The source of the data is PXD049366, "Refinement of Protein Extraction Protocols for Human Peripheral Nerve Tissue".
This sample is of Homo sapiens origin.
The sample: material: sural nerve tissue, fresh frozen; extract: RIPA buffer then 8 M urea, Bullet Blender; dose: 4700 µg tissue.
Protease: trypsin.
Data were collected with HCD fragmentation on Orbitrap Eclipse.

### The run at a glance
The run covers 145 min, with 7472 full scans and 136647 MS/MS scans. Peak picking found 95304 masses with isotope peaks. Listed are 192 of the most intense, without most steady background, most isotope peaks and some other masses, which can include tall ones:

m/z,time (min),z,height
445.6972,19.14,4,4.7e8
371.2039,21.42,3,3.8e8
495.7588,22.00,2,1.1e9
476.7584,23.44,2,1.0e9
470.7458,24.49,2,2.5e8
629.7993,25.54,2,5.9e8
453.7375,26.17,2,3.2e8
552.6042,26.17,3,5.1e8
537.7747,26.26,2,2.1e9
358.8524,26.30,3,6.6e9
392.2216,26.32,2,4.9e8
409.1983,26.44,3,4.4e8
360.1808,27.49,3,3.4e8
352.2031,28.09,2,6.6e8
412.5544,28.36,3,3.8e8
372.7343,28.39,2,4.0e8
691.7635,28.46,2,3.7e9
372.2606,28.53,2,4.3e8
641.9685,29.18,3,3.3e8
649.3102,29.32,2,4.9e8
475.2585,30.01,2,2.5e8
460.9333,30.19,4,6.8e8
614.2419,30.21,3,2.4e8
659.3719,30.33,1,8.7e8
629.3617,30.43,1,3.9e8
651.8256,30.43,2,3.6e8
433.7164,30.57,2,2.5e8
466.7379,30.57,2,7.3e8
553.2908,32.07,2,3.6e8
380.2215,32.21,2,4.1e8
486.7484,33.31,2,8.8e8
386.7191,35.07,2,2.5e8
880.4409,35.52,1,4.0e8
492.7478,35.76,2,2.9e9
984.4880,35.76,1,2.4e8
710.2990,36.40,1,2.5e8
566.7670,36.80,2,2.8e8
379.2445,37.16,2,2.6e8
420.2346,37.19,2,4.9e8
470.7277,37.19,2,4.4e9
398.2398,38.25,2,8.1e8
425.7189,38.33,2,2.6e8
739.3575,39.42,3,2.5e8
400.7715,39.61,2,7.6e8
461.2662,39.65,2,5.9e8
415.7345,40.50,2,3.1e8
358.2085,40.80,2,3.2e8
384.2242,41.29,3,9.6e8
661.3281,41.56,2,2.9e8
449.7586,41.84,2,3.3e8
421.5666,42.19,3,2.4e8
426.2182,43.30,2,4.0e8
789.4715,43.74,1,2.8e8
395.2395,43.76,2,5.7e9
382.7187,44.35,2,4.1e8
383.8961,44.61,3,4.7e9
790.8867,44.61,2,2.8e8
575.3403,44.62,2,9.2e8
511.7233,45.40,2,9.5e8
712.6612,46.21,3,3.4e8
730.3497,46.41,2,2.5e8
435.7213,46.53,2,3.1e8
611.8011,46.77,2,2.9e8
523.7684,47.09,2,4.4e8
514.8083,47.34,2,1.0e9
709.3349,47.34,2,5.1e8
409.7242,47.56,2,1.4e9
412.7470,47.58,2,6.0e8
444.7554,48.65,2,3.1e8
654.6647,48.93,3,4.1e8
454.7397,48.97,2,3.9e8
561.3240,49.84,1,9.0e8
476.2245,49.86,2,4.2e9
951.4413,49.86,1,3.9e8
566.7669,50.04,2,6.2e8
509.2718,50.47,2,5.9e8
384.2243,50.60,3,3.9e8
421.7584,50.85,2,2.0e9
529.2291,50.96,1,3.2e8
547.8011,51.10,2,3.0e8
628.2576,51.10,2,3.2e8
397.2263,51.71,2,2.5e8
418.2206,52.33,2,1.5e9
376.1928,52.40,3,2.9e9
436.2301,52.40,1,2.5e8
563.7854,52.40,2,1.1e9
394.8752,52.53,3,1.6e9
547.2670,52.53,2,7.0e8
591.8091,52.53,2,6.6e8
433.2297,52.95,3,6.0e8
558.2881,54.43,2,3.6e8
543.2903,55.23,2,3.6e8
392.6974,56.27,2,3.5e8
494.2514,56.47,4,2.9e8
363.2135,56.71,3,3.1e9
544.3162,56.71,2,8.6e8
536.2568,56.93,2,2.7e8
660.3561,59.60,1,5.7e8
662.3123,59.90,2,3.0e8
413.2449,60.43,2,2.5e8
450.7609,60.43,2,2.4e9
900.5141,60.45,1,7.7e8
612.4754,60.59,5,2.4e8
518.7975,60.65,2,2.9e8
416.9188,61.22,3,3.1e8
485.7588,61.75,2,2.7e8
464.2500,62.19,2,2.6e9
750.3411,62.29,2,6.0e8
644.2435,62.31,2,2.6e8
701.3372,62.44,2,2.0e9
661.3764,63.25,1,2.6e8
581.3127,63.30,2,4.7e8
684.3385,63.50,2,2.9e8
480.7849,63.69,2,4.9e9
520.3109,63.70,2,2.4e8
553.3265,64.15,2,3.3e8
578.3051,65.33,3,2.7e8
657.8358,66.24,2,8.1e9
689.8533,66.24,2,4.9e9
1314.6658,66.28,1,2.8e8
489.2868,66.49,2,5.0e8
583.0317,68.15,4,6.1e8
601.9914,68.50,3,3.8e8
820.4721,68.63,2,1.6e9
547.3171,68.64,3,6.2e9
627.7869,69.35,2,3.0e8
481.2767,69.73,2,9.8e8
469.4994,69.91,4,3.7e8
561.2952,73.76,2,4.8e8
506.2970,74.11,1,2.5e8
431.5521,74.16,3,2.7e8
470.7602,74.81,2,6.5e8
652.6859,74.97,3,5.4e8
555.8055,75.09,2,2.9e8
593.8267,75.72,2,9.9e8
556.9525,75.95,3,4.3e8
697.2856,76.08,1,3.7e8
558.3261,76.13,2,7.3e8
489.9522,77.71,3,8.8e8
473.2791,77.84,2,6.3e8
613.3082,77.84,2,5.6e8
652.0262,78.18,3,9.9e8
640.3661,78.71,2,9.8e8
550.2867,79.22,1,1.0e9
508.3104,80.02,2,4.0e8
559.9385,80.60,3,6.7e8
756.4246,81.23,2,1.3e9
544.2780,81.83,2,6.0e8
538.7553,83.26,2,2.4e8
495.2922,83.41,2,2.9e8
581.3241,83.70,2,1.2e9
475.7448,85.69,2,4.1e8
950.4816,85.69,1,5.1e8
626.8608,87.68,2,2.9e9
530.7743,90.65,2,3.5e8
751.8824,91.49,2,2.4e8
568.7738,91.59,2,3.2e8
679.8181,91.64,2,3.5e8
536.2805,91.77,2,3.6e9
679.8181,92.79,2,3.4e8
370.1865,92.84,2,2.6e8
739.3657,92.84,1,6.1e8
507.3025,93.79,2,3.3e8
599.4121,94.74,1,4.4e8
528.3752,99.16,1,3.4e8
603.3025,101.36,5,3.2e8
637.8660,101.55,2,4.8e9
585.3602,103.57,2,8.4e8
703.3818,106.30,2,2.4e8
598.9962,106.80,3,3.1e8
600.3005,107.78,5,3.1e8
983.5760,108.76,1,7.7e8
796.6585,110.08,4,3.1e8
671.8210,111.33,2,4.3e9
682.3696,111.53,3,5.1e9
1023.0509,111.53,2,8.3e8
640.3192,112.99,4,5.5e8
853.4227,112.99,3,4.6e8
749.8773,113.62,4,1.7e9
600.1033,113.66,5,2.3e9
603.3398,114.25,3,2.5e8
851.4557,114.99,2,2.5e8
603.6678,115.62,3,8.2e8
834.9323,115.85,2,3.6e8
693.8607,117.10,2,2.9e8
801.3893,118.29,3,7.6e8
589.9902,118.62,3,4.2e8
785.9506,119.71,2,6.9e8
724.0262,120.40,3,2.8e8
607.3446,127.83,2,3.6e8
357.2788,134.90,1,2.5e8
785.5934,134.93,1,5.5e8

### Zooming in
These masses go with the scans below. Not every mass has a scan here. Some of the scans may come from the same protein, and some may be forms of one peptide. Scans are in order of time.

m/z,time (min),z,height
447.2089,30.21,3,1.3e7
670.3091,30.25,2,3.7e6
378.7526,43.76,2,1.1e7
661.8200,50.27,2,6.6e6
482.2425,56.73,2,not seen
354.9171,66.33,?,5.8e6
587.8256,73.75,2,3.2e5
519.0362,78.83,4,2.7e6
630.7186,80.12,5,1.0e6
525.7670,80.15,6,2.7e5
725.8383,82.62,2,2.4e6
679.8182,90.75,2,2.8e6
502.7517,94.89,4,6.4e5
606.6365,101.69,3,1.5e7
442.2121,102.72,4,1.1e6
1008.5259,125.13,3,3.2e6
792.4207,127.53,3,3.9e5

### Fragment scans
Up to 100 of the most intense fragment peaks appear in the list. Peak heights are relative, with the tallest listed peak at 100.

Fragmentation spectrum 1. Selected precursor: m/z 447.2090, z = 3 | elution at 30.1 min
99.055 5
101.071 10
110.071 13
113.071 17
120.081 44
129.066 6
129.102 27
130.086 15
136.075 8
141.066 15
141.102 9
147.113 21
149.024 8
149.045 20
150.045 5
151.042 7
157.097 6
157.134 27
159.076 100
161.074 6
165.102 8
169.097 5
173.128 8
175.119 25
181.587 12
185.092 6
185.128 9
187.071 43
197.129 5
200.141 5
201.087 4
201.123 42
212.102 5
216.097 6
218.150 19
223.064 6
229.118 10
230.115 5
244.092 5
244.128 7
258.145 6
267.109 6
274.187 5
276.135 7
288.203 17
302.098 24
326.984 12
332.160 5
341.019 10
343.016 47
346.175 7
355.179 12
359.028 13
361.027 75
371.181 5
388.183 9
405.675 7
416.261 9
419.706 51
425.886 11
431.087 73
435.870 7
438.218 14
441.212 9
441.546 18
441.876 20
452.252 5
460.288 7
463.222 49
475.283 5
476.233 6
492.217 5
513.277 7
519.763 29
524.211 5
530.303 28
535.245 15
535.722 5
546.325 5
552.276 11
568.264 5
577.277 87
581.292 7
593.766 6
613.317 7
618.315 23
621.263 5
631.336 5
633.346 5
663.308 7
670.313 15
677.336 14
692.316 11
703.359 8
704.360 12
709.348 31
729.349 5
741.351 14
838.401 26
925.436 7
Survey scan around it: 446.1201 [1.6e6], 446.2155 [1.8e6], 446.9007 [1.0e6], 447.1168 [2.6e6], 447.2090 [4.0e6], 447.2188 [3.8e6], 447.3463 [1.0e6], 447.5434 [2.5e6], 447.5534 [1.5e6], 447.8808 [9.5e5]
Labelled peaks: 110.071 immonium H, 129.102 y1-H2O, 130.086 y1-NH3, 147.113 y1, 159.076 a2, 187.071 b2, 200.141 y2-H2O, 201.123 y2-NH3, 218.150 y2, 302.098 b3, 371.181 y7(2+), 419.706 y8(2+), 463.222 y9(2+), 476.233 y4, 492.217 internal PAGHE, 519.763 y10(2+), 577.277 y11(2+), 621.263 internal PAGHEE, 670.313 p(2+), 741.351 y7, 838.401 y8, 925.436 y9
Peptide candidates:
1. DADLSPAGHEEAK - 99%
Protein: Phosphoglycerate mutase 1 (PGAM1, P18669) (or a close relative)

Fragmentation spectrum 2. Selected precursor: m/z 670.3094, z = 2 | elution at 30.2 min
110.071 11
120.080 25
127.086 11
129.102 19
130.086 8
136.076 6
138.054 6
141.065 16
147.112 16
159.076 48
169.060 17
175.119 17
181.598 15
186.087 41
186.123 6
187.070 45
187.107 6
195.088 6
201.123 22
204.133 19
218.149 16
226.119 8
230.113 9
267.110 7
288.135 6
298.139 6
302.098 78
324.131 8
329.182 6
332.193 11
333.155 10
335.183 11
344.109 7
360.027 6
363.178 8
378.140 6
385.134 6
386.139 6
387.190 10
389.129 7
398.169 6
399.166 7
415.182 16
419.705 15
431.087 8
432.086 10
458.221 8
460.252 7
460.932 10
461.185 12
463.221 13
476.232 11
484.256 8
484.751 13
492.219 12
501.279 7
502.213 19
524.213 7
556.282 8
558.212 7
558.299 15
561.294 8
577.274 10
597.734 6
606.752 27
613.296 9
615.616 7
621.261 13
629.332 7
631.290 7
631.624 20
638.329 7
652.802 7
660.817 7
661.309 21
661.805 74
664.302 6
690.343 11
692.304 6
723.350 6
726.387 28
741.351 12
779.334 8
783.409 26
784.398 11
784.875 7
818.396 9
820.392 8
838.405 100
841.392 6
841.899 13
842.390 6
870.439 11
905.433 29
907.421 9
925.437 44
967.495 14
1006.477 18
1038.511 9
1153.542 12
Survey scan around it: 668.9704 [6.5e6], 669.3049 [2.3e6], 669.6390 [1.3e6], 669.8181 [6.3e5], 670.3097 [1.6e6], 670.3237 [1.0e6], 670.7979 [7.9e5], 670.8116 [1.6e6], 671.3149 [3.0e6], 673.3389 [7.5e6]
The same neutral mass as scan 1, at another charge and at about the same time. The peaks in common include scan 1's y2, y4, y7, y8, y8(2+), y9, y9(2+) and y11(2+).
Labelled peaks: 110.071 immonium H, 129.102 y1-H2O, 130.086 y1-NH3, 147.112 y1, 159.076 a2, 169.060 b2-H2O, 187.070 b2, 195.088 internal GH, 201.123 y2-NH3, 218.149 y2, 226.119 internal PAG, 267.110 internal HE, 302.098 b3, 324.131 internal GHE, 329.182 y3-H2O, 363.178 internal PAGH, 415.182 b4, 419.705 y8(2+), 458.221 y4-H2O, 463.221 y9(2+), 476.232 y4, 492.219 internal PAGHE, 502.213 b5, 577.274 y11(2+), 613.296 y5, 621.261 internal PAGHEE, 661.309 p-H2O(2+), 741.351 y7, 820.392 y8-H2O, 838.405 y8, 907.421 y9-H2O, 925.437 y9, 1038.511 y10, 1153.542 y11
Peptide candidates:
1. DADLSPAGHEEAK - 99%
Protein: Phosphoglycerate mutase 1 (PGAM1, P18669) (or a close relative)

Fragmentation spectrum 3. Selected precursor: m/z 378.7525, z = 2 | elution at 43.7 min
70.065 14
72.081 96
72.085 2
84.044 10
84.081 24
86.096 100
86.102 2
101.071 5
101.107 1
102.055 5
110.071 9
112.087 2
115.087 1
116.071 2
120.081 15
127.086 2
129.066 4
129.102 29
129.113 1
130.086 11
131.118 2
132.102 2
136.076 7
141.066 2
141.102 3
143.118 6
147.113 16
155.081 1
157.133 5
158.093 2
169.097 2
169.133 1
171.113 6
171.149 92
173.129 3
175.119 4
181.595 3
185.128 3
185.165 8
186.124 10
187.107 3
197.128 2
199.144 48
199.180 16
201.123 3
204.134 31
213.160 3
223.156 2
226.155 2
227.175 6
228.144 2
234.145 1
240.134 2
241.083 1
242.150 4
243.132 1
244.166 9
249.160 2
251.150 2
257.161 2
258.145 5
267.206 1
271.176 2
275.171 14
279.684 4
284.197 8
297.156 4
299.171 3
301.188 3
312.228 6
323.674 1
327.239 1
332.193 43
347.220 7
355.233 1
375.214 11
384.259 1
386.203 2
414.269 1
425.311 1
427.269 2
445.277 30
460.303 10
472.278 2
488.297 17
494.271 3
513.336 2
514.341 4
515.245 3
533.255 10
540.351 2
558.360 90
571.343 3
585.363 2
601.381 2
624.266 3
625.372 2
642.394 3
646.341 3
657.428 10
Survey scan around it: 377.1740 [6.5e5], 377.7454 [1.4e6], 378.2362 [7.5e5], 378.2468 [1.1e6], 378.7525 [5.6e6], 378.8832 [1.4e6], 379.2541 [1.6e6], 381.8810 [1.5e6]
Labelled peaks: 72.081 immonium V, 84.081 immonium K-NH3, 86.096 immonium L/I, 101.071 internal GA-CO, 101.107 immonium K, 129.066 internal GA, 129.102 y1-H2O, 130.086 y1-NH3, 143.118 internal IG-CO, 147.113 y1, 171.113 internal IG, 171.149 a2, 185.165 internal VI-CO, 186.124 y2-H2O, 187.107 y2-NH3, 199.144 b2, 199.180 internal II-CO, 204.134 y2, 213.160 internal VI, 227.175 internal II, 242.150 internal IGA, 257.161 y3-H2O, 258.145 y3-NH3, 275.171 y3, 279.684 y6(2+), 284.197 internal IIG, 299.171 internal IGAG, 312.228 b3, 332.193 y4, 355.233 internal IIGA, 425.311 b4, 445.277 y5, 558.360 y6, 657.428 y7
Peptide candidates:
1. VVIIGAGK - 90%

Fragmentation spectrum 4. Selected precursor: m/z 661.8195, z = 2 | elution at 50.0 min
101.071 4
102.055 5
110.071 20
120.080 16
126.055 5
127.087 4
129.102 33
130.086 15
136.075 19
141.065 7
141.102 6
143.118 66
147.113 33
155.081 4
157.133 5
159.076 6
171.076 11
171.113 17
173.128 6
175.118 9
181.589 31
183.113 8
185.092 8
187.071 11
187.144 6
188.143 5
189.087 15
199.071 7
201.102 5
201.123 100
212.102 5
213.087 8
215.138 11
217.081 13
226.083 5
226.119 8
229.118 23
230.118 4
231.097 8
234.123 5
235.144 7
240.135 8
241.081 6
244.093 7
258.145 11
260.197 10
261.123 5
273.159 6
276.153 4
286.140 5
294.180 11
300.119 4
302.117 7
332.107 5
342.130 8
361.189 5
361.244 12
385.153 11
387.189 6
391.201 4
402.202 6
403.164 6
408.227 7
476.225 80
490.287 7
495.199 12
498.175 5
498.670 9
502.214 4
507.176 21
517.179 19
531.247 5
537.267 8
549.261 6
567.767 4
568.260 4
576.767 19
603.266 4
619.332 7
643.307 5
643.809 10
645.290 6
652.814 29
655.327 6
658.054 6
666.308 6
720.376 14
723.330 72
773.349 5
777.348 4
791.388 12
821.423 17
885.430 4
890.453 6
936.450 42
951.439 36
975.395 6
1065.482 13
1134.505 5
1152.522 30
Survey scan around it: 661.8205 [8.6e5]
Labelled peaks: 102.055 immonium E, 129.102 y1-H2O, 130.086 y1-NH3, 143.118 a2, 147.113 y1, 171.113 b2, 240.135 b3-H2O, 258.145 b3, 260.197 y2, 332.107 internal SED, 361.244 y3, 387.189 b4, 490.287 y4, 502.214 b5, 576.767 y10(2+), 603.266 b6, 619.332 y5, 652.814 p-H2O(2+), 720.376 y6, 821.423 y7, 936.450 y8, 1134.505 y10-H2O, 1152.522 y10
Peptide candidates:
1. GLSEDTTEETLK - 99%
Protein: Nucleolin (NCL, P19338)

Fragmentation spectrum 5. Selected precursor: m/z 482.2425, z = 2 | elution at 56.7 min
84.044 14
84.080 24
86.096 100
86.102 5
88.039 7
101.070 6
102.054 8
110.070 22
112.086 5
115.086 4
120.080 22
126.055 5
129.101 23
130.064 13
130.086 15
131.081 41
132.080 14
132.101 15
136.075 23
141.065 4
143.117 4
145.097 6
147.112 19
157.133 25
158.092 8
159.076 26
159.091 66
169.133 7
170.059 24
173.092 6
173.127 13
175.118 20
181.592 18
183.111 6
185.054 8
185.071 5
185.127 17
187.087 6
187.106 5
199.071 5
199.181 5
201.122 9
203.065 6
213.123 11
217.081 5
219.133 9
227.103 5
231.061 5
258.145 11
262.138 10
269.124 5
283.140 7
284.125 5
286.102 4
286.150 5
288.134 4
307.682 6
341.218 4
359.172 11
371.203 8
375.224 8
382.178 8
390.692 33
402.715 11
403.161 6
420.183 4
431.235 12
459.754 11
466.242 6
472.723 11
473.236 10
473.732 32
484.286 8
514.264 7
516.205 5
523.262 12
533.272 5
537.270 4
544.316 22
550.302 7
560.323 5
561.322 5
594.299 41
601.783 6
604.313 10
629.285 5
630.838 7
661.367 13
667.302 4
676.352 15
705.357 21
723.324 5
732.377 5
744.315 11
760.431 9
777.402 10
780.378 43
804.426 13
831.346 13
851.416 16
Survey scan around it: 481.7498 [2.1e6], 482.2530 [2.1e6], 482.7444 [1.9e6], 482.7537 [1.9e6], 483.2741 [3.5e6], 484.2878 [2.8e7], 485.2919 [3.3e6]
Labelled peaks: 84.080 immonium K-NH3, 86.096 immonium L/I, 88.039 immonium D, 129.101 y1-H2O, 130.086 y1-NH3, 147.112 y1, 159.091 immonium W, 262.138 y2, 288.134 b2, 375.224 y3, 403.161 b3, 473.236 p-H2O(2+), 473.732 p-NH3(2+), 561.322 y5, 676.352 y6, 777.402 y7
Peptide candidates:
1. WTDSVLDK - 75%
2. another sequence or form - 25%
Protein: Nidogen-2 (NID2, Q14112), if the peptide is right

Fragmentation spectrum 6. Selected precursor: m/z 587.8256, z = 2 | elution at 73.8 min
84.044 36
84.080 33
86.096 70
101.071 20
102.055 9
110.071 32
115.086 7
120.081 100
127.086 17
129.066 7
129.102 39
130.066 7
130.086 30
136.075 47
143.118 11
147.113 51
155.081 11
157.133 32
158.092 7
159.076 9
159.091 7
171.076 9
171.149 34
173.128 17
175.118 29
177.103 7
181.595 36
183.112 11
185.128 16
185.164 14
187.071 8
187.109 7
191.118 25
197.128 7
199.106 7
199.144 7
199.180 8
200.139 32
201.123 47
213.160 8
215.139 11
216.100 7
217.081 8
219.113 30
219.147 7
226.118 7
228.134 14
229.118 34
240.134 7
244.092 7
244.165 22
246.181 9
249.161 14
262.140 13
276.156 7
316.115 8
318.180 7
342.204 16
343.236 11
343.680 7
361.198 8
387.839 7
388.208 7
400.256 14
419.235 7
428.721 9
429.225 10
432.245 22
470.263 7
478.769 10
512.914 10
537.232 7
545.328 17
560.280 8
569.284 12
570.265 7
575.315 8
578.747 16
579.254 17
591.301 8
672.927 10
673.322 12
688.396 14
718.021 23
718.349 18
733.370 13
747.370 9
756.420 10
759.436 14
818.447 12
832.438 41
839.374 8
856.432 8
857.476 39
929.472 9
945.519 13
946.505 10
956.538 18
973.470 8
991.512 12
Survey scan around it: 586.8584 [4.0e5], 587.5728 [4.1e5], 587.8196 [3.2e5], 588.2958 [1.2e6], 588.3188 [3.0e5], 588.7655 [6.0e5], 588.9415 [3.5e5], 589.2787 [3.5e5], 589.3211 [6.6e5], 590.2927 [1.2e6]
Labelled peaks: 84.044 immonium Q-NH3, 84.080 immonium K-NH3, 86.096 immonium L/I, 101.071 immonium Q, 120.081 immonium F, 129.102 y1-H2O, 130.086 y1-NH3, 147.113 y1, 191.118 a2, 219.113 b2, 246.181 y2, 318.180 b3, 343.236 y3, 400.256 y4, 419.235 b4, 470.263 y9-NH3(2+), 478.769 y9(2+), 756.420 y7, 857.476 y8, 929.472 b9, 956.538 y9
Peptide candidates:
1. FAVTN[+0.9840]QIGPVK - 65%
2. FAVTNQ[+0.9840]IGPVK - 35%
Protein: Nidogen-2 (NID2, Q14112)

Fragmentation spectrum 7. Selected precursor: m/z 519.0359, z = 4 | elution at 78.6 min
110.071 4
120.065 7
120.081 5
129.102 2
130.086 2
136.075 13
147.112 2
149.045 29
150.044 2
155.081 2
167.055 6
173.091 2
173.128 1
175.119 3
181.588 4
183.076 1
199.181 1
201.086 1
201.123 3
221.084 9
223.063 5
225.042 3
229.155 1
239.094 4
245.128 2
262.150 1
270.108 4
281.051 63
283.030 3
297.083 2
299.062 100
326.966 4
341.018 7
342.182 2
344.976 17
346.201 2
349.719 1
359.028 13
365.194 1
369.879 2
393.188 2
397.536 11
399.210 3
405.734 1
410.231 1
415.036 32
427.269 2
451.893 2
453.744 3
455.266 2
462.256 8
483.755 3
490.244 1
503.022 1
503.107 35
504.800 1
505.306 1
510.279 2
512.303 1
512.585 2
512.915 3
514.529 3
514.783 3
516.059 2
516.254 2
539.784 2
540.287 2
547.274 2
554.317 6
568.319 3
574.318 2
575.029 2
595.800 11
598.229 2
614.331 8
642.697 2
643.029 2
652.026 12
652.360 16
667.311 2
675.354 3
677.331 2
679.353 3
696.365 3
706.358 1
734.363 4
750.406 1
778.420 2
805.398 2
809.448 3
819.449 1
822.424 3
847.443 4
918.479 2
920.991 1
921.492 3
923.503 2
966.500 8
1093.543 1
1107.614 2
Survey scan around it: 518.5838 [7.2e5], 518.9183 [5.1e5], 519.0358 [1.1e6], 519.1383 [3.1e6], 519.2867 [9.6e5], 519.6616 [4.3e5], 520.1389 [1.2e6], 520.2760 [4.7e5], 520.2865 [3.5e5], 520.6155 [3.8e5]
Labelled peaks: 110.071 immonium H, 120.065 y1, 120.081 immonium F, 346.201 b9(3+), 369.879 b10(3+), 453.744 b8-NH3(2+), 462.256 b8(2+), 483.755 y9(2+), 510.279 b9-NH3(2+), 514.529 p-H2O(4+), 514.783 p-NH3(4+), 554.317 b10(2+), 568.319 b5, 574.318 y5, 614.331 b17(3+), 652.026 b18(3+), 652.360 b18(3+) iso1, 750.406 b14(2+), 920.991 b17(2+), 921.492 b17(2+) iso1, 923.503 b8, 966.500 y9
Peptide candidates:
1. RKPADLQNLAPGTHPPFIT - 70%
2. another sequence or form - 30%
Protein: Chloride intracellular channel protein 4 (CLIC4, Q9Y696), if the peptide is right

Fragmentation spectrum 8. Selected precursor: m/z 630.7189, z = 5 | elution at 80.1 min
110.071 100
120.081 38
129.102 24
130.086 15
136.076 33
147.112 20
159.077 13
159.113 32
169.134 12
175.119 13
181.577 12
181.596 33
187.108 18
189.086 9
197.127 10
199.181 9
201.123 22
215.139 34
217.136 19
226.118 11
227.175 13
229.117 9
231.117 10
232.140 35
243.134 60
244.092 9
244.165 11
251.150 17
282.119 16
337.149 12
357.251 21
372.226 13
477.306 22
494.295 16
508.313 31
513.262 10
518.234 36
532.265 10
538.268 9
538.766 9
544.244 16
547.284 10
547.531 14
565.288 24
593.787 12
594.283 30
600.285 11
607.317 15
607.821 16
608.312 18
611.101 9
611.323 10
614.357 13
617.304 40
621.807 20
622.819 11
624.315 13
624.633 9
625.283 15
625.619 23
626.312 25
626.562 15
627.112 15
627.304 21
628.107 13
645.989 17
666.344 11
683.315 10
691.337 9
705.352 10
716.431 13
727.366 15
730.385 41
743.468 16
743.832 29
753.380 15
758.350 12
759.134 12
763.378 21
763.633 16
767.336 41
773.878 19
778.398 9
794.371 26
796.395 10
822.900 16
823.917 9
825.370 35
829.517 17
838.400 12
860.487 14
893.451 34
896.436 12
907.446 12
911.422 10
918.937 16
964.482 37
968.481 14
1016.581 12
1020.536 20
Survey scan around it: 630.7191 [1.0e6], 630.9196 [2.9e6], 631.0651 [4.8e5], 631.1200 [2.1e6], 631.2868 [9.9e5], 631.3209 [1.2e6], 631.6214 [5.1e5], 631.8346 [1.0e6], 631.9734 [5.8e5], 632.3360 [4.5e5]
Labelled peaks: 110.071 immonium H, 120.081 immonium F, 136.076 immonium Y, 159.113 a2, 175.119 y1, 187.108 b2, 226.118 b3-H2O, 232.140 y2, 282.119 internal SGH, 513.262 b10(2+), 518.234 y5, 600.285 y6-NH3, 607.821 y11(2+), 611.323 b12(2+), 617.304 y6, 627.112 p-H2O(5+), 627.304 p-NH3(5+), 645.989 b18(3+), 730.385 b7, 753.380 b14(2+), 763.378 y14-H2O(2+), 822.900 y15(2+), 893.451 y8, 896.436 y16(2+), 964.482 y9, 968.481 b18(2+)
Peptide candidates:
1. VSGHLHVGHTPVHFTDVDLHAYIVGNDGR - 90%
Protein: Nidogen-2 (NID2, Q14112)

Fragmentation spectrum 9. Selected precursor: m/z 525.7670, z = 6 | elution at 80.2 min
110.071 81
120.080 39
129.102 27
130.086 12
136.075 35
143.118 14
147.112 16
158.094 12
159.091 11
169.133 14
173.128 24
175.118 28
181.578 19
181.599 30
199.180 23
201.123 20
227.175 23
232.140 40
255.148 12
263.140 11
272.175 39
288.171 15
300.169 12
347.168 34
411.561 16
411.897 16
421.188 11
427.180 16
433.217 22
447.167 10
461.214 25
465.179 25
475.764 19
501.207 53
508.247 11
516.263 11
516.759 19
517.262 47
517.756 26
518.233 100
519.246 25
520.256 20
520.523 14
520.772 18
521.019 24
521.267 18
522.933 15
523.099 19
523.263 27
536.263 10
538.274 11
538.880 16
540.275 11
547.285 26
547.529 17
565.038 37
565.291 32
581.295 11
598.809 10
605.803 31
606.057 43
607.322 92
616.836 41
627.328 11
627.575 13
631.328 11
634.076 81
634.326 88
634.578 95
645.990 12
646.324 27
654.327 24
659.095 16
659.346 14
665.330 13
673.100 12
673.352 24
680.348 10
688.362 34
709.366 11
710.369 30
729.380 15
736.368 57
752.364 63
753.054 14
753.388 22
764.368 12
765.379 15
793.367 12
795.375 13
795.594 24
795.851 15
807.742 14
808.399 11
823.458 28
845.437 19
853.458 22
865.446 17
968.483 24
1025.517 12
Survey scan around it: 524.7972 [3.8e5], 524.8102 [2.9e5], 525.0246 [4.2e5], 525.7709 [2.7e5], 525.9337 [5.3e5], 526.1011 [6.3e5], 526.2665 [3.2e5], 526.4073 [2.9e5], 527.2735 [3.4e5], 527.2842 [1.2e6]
Same neutral mass as scan 8, in a different charge state and at about the same time. The peaks in common include scan 8's b14(2+), b18(2+), b18(3+), y1, y2 and y5.
Labelled peaks: 110.071 immonium H, 120.080 immonium F, 136.075 immonium Y, 158.094 y1-NH3, 175.118 y1, 232.140 y2, 263.140 b8(3+), 347.168 y3, 461.214 y4, 501.207 y5-NH3, 518.233 y5, 522.933 p-NH3(6+), 523.099 p-NH3(6+) iso1, 523.263 p-NH3(6+) iso2, 598.809 y11-H2O(2+), 631.328 b6, 645.990 b18(3+), 646.324 b18(3+) iso1, 665.330 y12(2+), 729.380 b20(3+), 753.054 b21(3+), 753.388 b14(2+), 968.483 b18(2+), 1025.517 b10
Peptide candidates:
1. VSGHLHVGHTPVHFTDVDLHAYIVGNDGR - 90%
Protein: Nidogen-2 (NID2, Q14112)

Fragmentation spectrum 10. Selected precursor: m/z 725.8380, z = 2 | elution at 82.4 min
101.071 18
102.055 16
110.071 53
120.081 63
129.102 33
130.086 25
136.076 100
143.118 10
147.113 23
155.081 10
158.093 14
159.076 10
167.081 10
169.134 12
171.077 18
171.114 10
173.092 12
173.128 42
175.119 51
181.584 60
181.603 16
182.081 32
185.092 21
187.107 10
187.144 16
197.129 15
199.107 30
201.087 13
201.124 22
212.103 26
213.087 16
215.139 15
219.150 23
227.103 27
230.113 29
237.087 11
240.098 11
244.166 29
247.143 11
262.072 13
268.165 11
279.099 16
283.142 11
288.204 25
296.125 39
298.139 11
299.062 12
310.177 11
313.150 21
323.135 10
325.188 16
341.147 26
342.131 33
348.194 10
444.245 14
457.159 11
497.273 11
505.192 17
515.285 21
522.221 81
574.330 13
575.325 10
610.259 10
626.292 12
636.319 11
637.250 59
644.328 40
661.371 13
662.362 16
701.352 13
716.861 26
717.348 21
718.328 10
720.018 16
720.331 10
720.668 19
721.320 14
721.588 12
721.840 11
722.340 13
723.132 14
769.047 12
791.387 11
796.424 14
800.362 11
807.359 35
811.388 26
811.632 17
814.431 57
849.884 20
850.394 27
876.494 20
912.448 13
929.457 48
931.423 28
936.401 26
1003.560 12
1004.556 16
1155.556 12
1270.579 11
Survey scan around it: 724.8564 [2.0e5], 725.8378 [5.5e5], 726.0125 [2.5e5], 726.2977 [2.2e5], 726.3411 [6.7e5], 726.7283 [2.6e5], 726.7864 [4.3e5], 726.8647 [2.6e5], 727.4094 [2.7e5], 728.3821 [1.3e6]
Labelled peaks: 101.071 immonium Q, 102.055 immonium E, 136.076 immonium Y, 182.081 y1, 187.144 a2, 197.129 b2-H2O, 215.139 b2, 279.099 y2-NH3, 296.125 y2, 323.135 internal PEN-H2O, 325.188 b3-H2O, 341.147 internal PEN, 342.131 internal DPE, 444.245 b4, 497.273 b5-H2O, 505.192 y4-NH3, 515.285 b5, 522.221 y4, 637.250 y5, 644.328 b6, 701.352 b7, 796.424 b8-H2O, 807.359 y7, 814.431 b8, 912.448 b9-NH3, 929.457 b9, 936.401 y8, 1155.556 b11
Peptide candidates:
1. ITQTAEGLDPENY - 99%
Protein: Nidogen-2 (NID2, Q14112)

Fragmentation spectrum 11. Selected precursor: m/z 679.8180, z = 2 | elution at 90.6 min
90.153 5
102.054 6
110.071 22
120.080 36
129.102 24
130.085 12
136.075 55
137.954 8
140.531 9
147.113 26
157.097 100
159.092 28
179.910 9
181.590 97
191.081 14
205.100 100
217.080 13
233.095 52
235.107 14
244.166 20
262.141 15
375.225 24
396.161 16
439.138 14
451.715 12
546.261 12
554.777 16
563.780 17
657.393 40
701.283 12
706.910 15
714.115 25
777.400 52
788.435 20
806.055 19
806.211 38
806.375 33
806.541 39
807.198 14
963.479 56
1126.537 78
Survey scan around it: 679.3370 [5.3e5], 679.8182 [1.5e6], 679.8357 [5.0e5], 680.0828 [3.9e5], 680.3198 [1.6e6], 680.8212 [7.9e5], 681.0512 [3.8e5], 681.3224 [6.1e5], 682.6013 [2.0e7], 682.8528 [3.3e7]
Labelled peaks: 129.102 y1-H2O, 130.085 y1-NH3, 136.075 immonium Y, 147.113 y1, 159.092 immonium W, 205.100 a2, 217.080 internal TD, 233.095 b2, 262.141 y2, 375.225 y3, 396.161 b3, 554.777 y9-H2O(2+), 563.780 y9(2+), 777.400 y7, 963.479 y8, 1126.537 y9
Peptide candidates:
1. TMYWTDSVLDK - 99%
Protein: Nidogen-2 (NID2, Q14112)

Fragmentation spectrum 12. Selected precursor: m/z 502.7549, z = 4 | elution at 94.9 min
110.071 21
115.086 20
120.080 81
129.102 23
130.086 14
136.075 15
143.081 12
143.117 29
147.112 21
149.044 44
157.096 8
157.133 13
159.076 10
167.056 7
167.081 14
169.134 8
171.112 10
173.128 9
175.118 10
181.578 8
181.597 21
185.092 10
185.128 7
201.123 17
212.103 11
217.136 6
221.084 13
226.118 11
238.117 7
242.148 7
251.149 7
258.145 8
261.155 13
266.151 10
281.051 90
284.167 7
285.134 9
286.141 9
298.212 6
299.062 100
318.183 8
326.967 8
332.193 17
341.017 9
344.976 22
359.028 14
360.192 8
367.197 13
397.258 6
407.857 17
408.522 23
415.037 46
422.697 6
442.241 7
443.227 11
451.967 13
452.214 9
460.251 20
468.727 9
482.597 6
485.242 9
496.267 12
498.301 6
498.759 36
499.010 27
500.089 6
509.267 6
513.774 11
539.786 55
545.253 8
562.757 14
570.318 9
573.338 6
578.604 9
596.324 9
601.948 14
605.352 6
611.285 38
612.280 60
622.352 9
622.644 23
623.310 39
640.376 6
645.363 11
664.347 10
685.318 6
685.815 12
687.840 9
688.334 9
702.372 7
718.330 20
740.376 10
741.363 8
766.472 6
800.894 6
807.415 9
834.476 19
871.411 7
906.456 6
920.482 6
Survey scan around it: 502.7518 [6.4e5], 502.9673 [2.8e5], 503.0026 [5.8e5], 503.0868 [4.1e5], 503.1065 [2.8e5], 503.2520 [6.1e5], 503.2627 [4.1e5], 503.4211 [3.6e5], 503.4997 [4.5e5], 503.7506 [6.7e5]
Labelled peaks: 115.086 a2, 120.080 immonium F, 129.102 y1-H2O, 130.086 y1-NH3, 143.081 b2, 147.112 y1, 261.155 y2, 332.193 y3, 442.241 y4-H2O, 443.227 y4-NH3, 460.251 y4, 509.267 b6-H2O, 562.757 y10(2+), 573.338 y5, 611.285 y11(2+), 622.352 b7-H2O, 640.376 b7, 702.372 y6, 741.363 y13(2+)
Peptide candidates:
1. AAPSVTLFPPSSEELQANK plus a sodium ion in place of a proton (+21.982 Da), site not determined - 90%
Protein: Immunoglobulin lambda constant 2 (IGLC2, P0DOY2) (or a close relative)

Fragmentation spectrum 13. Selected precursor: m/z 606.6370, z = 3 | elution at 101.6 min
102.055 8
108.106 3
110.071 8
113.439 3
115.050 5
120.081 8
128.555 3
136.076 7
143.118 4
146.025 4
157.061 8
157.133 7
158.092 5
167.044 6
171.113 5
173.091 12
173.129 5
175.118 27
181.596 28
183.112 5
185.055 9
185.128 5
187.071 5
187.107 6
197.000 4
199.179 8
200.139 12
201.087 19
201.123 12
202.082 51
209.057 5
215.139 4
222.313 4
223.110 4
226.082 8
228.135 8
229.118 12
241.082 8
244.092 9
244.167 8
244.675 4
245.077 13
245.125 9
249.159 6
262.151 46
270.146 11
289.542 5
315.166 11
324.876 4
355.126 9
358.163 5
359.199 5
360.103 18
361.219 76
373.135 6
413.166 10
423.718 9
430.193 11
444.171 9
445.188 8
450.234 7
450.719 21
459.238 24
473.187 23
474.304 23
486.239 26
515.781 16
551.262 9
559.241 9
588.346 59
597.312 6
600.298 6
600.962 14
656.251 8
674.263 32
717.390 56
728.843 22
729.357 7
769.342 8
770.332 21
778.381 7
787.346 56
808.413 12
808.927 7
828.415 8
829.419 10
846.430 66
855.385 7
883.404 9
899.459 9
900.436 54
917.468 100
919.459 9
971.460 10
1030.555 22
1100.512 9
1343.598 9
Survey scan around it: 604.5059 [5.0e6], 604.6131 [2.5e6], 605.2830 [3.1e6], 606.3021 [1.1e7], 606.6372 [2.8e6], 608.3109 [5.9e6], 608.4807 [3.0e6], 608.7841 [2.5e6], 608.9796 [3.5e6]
Labelled peaks: 102.055 immonium E, 158.092 y1-NH3, 175.118 y1, 185.055 b2-NH3, 202.082 b2, 228.135 y4-NH3(2+), 245.125 y2-NH3, 262.151 y2, 315.166 b3, 359.199 y3, 450.234 y8-H2O(2+), 450.719 y8-NH3(2+), 459.238 y8(2+), 515.781 y9(2+), 600.962 p-NH3(3+), 770.332 b7-H2O, 899.459 y8-H2O, 900.436 y8-NH3, 917.468 y8, 1030.555 y9
Peptide candidates:
1. NSISDDRLETQSLPSR - 55%
2. another sequence or form - 45%
Protein: Tyrosine-protein phosphatase non-receptor type 4 (PTPN4, P29074), if the peptide is right

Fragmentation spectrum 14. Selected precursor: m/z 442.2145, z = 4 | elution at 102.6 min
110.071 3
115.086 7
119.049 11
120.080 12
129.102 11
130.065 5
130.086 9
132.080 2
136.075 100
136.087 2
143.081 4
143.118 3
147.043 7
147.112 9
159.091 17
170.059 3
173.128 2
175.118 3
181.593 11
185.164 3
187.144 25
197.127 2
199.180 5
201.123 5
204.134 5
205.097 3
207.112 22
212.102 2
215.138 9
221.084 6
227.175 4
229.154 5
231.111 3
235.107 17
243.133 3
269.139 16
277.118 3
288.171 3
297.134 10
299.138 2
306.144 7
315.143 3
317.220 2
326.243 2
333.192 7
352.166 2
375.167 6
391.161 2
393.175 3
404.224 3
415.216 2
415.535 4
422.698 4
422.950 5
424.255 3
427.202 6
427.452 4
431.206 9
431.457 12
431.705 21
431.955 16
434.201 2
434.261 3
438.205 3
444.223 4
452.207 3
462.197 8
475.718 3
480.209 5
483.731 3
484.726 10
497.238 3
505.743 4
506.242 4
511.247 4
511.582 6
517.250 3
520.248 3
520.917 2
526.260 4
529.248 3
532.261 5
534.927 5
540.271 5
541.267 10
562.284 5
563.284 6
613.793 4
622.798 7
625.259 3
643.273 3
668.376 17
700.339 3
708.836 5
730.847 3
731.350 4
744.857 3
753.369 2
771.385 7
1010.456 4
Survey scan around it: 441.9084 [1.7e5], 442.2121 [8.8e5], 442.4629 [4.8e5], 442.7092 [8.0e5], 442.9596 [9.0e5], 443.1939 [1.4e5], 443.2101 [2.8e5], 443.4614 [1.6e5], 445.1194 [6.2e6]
Labelled peaks: 129.102 y1-H2O, 130.086 y1-NH3, 136.075 immonium Y, 147.112 y1, 159.091 immonium W, 207.112 a2, 235.107 b2, 306.144 b3, 333.192 y2, 375.167 b4-H2O, 393.175 b4, 444.223 y3-NH3, 462.197 b5-H2O, 480.209 b5, 497.238 y8-NH3(2+), 505.743 y8(2+), 506.242 y8(2+) iso1, 562.284 y9(2+), 625.259 b6-H2O, 643.273 b6, 730.847 y12(2+), 731.350 y12(2+) iso1
Peptide candidates:
1. YAASSYLSLTPEQWK and a sodium ion in place of a proton (+21.982 Da), position not fixed by the fragments - 90%
Protein: Immunoglobulin lambda constant 2 (IGLC2, P0DOY2) (or a close relative)

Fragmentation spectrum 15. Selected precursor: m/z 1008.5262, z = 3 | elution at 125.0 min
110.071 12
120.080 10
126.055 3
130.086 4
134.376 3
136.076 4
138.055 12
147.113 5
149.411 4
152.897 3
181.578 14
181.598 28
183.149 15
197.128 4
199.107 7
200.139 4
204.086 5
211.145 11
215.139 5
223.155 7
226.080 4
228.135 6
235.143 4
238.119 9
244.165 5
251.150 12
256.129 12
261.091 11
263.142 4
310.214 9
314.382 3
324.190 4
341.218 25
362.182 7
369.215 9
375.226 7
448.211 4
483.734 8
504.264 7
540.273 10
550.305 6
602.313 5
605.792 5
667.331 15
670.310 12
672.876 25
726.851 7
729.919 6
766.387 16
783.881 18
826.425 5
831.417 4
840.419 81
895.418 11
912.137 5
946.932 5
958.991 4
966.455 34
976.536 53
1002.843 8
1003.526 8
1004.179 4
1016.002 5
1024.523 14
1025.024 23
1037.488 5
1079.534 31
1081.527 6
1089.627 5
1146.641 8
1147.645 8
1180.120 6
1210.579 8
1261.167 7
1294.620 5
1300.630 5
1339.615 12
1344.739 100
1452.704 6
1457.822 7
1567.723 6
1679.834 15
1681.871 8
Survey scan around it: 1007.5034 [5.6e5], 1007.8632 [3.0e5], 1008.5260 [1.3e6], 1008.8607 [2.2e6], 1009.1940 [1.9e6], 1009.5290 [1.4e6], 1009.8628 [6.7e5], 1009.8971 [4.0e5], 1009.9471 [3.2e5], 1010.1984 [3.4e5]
Labelled peaks: 110.071 immonium H, 130.086 y1-NH3, 136.076 immonium Y, 147.113 y1, 181.598 b3-H2O(2+), 183.149 internal LP-CO, 199.107 internal PT, 200.139 internal LN-CO, 211.145 internal LP, 223.155 a2, 228.135 internal LN, 238.119 internal PTG-H2O, 251.150 b2, 256.129 internal PTG, 261.091 internal ME, 310.214 internal PIV, 341.218 internal LNL, 362.182 b3-H2O, 369.215 internal LPTG, 375.226 y3, 448.211 b8(2+), 483.734 b9(2+), 504.264 y4, 540.273 b10(2+), 550.305 b5, 605.792 b11(2+), 667.331 y5, 670.310 b12(2+), 672.876 y12(2+), 726.851 b13(2+), 783.881 b14(2+), 831.417 b15-H2O(2+), 840.419 b15(2+), 895.418 b8, 966.455 b9, 976.536 y8, 1002.843 p-NH3(3+), 1016.002 b19-NH3(2+), 1024.523 b19(2+), 1025.024 b19(2+) iso1, 1079.534 b10, 1089.627 y9, 1146.641 y10, 1147.645 y10 iso1, 1210.579 b11, 1339.615 b12, 1344.739 y12, 1452.704 b13, 1457.822 y13, 1679.834 b15
Peptide candidates:
1. HLEGLSEEAIMELNLPTGIPIVYELDK - 99%
Protein: Phosphoglycerate mutase 1 (PGAM1, P18669)

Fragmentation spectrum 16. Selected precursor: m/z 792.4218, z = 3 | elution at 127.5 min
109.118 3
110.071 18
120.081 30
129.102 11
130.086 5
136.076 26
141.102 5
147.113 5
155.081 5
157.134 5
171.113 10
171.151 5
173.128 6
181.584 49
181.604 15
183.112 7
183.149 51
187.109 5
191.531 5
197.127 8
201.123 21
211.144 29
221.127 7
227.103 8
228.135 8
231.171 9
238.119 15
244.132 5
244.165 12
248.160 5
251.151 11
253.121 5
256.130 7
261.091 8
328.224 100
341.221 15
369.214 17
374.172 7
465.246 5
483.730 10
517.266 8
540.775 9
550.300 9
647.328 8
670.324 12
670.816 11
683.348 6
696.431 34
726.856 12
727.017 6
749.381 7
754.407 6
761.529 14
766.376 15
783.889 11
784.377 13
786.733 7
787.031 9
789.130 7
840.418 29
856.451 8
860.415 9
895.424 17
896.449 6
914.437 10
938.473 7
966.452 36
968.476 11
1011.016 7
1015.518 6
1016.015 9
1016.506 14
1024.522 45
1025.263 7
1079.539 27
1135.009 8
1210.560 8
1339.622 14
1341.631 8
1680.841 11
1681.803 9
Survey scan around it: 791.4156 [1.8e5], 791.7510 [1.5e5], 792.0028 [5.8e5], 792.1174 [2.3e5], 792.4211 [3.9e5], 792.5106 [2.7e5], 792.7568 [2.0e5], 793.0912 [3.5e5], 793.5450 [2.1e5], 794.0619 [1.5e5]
Compared with scan 15, the neutral mass is about 648.31 Da lighter. Recurring here: scan 15's b9(2+), b10, b12, b12(2+), b13(2+), b14(2+), b15(2+) and b19(2+). Moved by the same mass: that scan's y8 to 328.224 (y3 here), y12 to 696.431 (y7 here).
Labelled peaks: 110.071 immonium H, 171.113 internal GL, 173.128 internal LS-CO, 183.112 internal LS-H2O, 183.149 internal LP-CO, 201.123 internal LS, 211.144 internal LP, 228.135 internal LN, 231.171 y2, 238.119 internal PTG-H2O, 251.151 b2, 256.130 internal PTG, 261.091 internal ME, 328.224 y3, 341.221 internal LNL, 369.214 internal LPTG, 374.172 internal IME, 483.730 b9(2+), 550.300 b5, 670.324 b12(2+), 696.431 y7, 726.856 b13(2+), 766.376 b7, 783.889 b14(2+), 840.418 b15(2+), 895.424 b8, 966.452 b9, 1015.518 b19-H2O(2+), 1016.015 b19-NH3(2+), 1024.522 b19(2+), 1079.539 b10, 1339.622 b12
Peptide candidates:
1. HLEGLSEEAIMELNLPTGIPIV - 99%
Protein: Phosphoglycerate mutase 1 (PGAM1, P18669)

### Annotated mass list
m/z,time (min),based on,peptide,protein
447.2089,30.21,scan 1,DADLSPAGHEEAK,PGAM1 (or a close relative)
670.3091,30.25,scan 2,DADLSPAGHEEAK,PGAM1 (or a close relative)
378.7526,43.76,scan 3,VVIIGAGK,-
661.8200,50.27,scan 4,GLSEDTTEETLK,NCL
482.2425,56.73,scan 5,WTDSVLDK (uncertain),"NID2, if the peptide is right"
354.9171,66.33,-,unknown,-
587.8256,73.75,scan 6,FAVTN[+0.9840]QIGPVK (site uncertain),NID2
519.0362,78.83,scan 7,RKPADLQNLAPGTHPPFIT (uncertain),"CLIC4, if the peptide is right"
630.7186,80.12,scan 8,VSGHLHVGHTPVHFTDVDLHAYIVGNDGR,NID2
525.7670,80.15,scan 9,VSGHLHVGHTPVHFTDVDLHAYIVGNDGR,NID2
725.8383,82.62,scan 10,ITQTAEGLDPENY,NID2
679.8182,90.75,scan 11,TMYWTDSVLDK,NID2
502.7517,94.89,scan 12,"AAPSVTLFPPSSEELQANK, carrying a sodium ion in place of a proton (+21.982 Da) at an undetermined site",IGLC2 (or a close relative)
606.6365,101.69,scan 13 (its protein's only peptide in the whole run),NSISDDRLETQSLPSR (uncertain),"PTPN4, if the peptide is right (rests on one peptide)"
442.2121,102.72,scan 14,"YAASSYLSLTPEQWK, carrying a sodium ion in place of a proton (+21.982 Da) at an undetermined site",IGLC2 (or a close relative)
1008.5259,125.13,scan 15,HLEGLSEEAIMELNLPTGIPIVYELDK,PGAM1
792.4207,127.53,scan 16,HLEGLSEEAIMELNLPTGIPIV,PGAM1

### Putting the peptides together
- Scans 1, 2, 15 and 16: 3 peptides of Phosphoglycerate mutase 1 (PGAM1, P18669). These scans cover residues 27-39 and 196-222 of its 254 residues. 1 of the peptides could also come from a close relative.
- Scans 6, 8, 9, 10 and 11: 4 peptides of Nidogen-2 (NID2, Q14112). These scans cover residues 536-564, 629-641, 742-752 and 1199-1209 of its 1375 residues. Scan 5 may belong here too.
- Scans 12 and 14: 2 peptides of Immunoglobulin lambda constant 2 (IGLC2, P0DOY2). These scans cover residues 5-23 and 66-80 of its 106 residues. Each could also come from a close relative.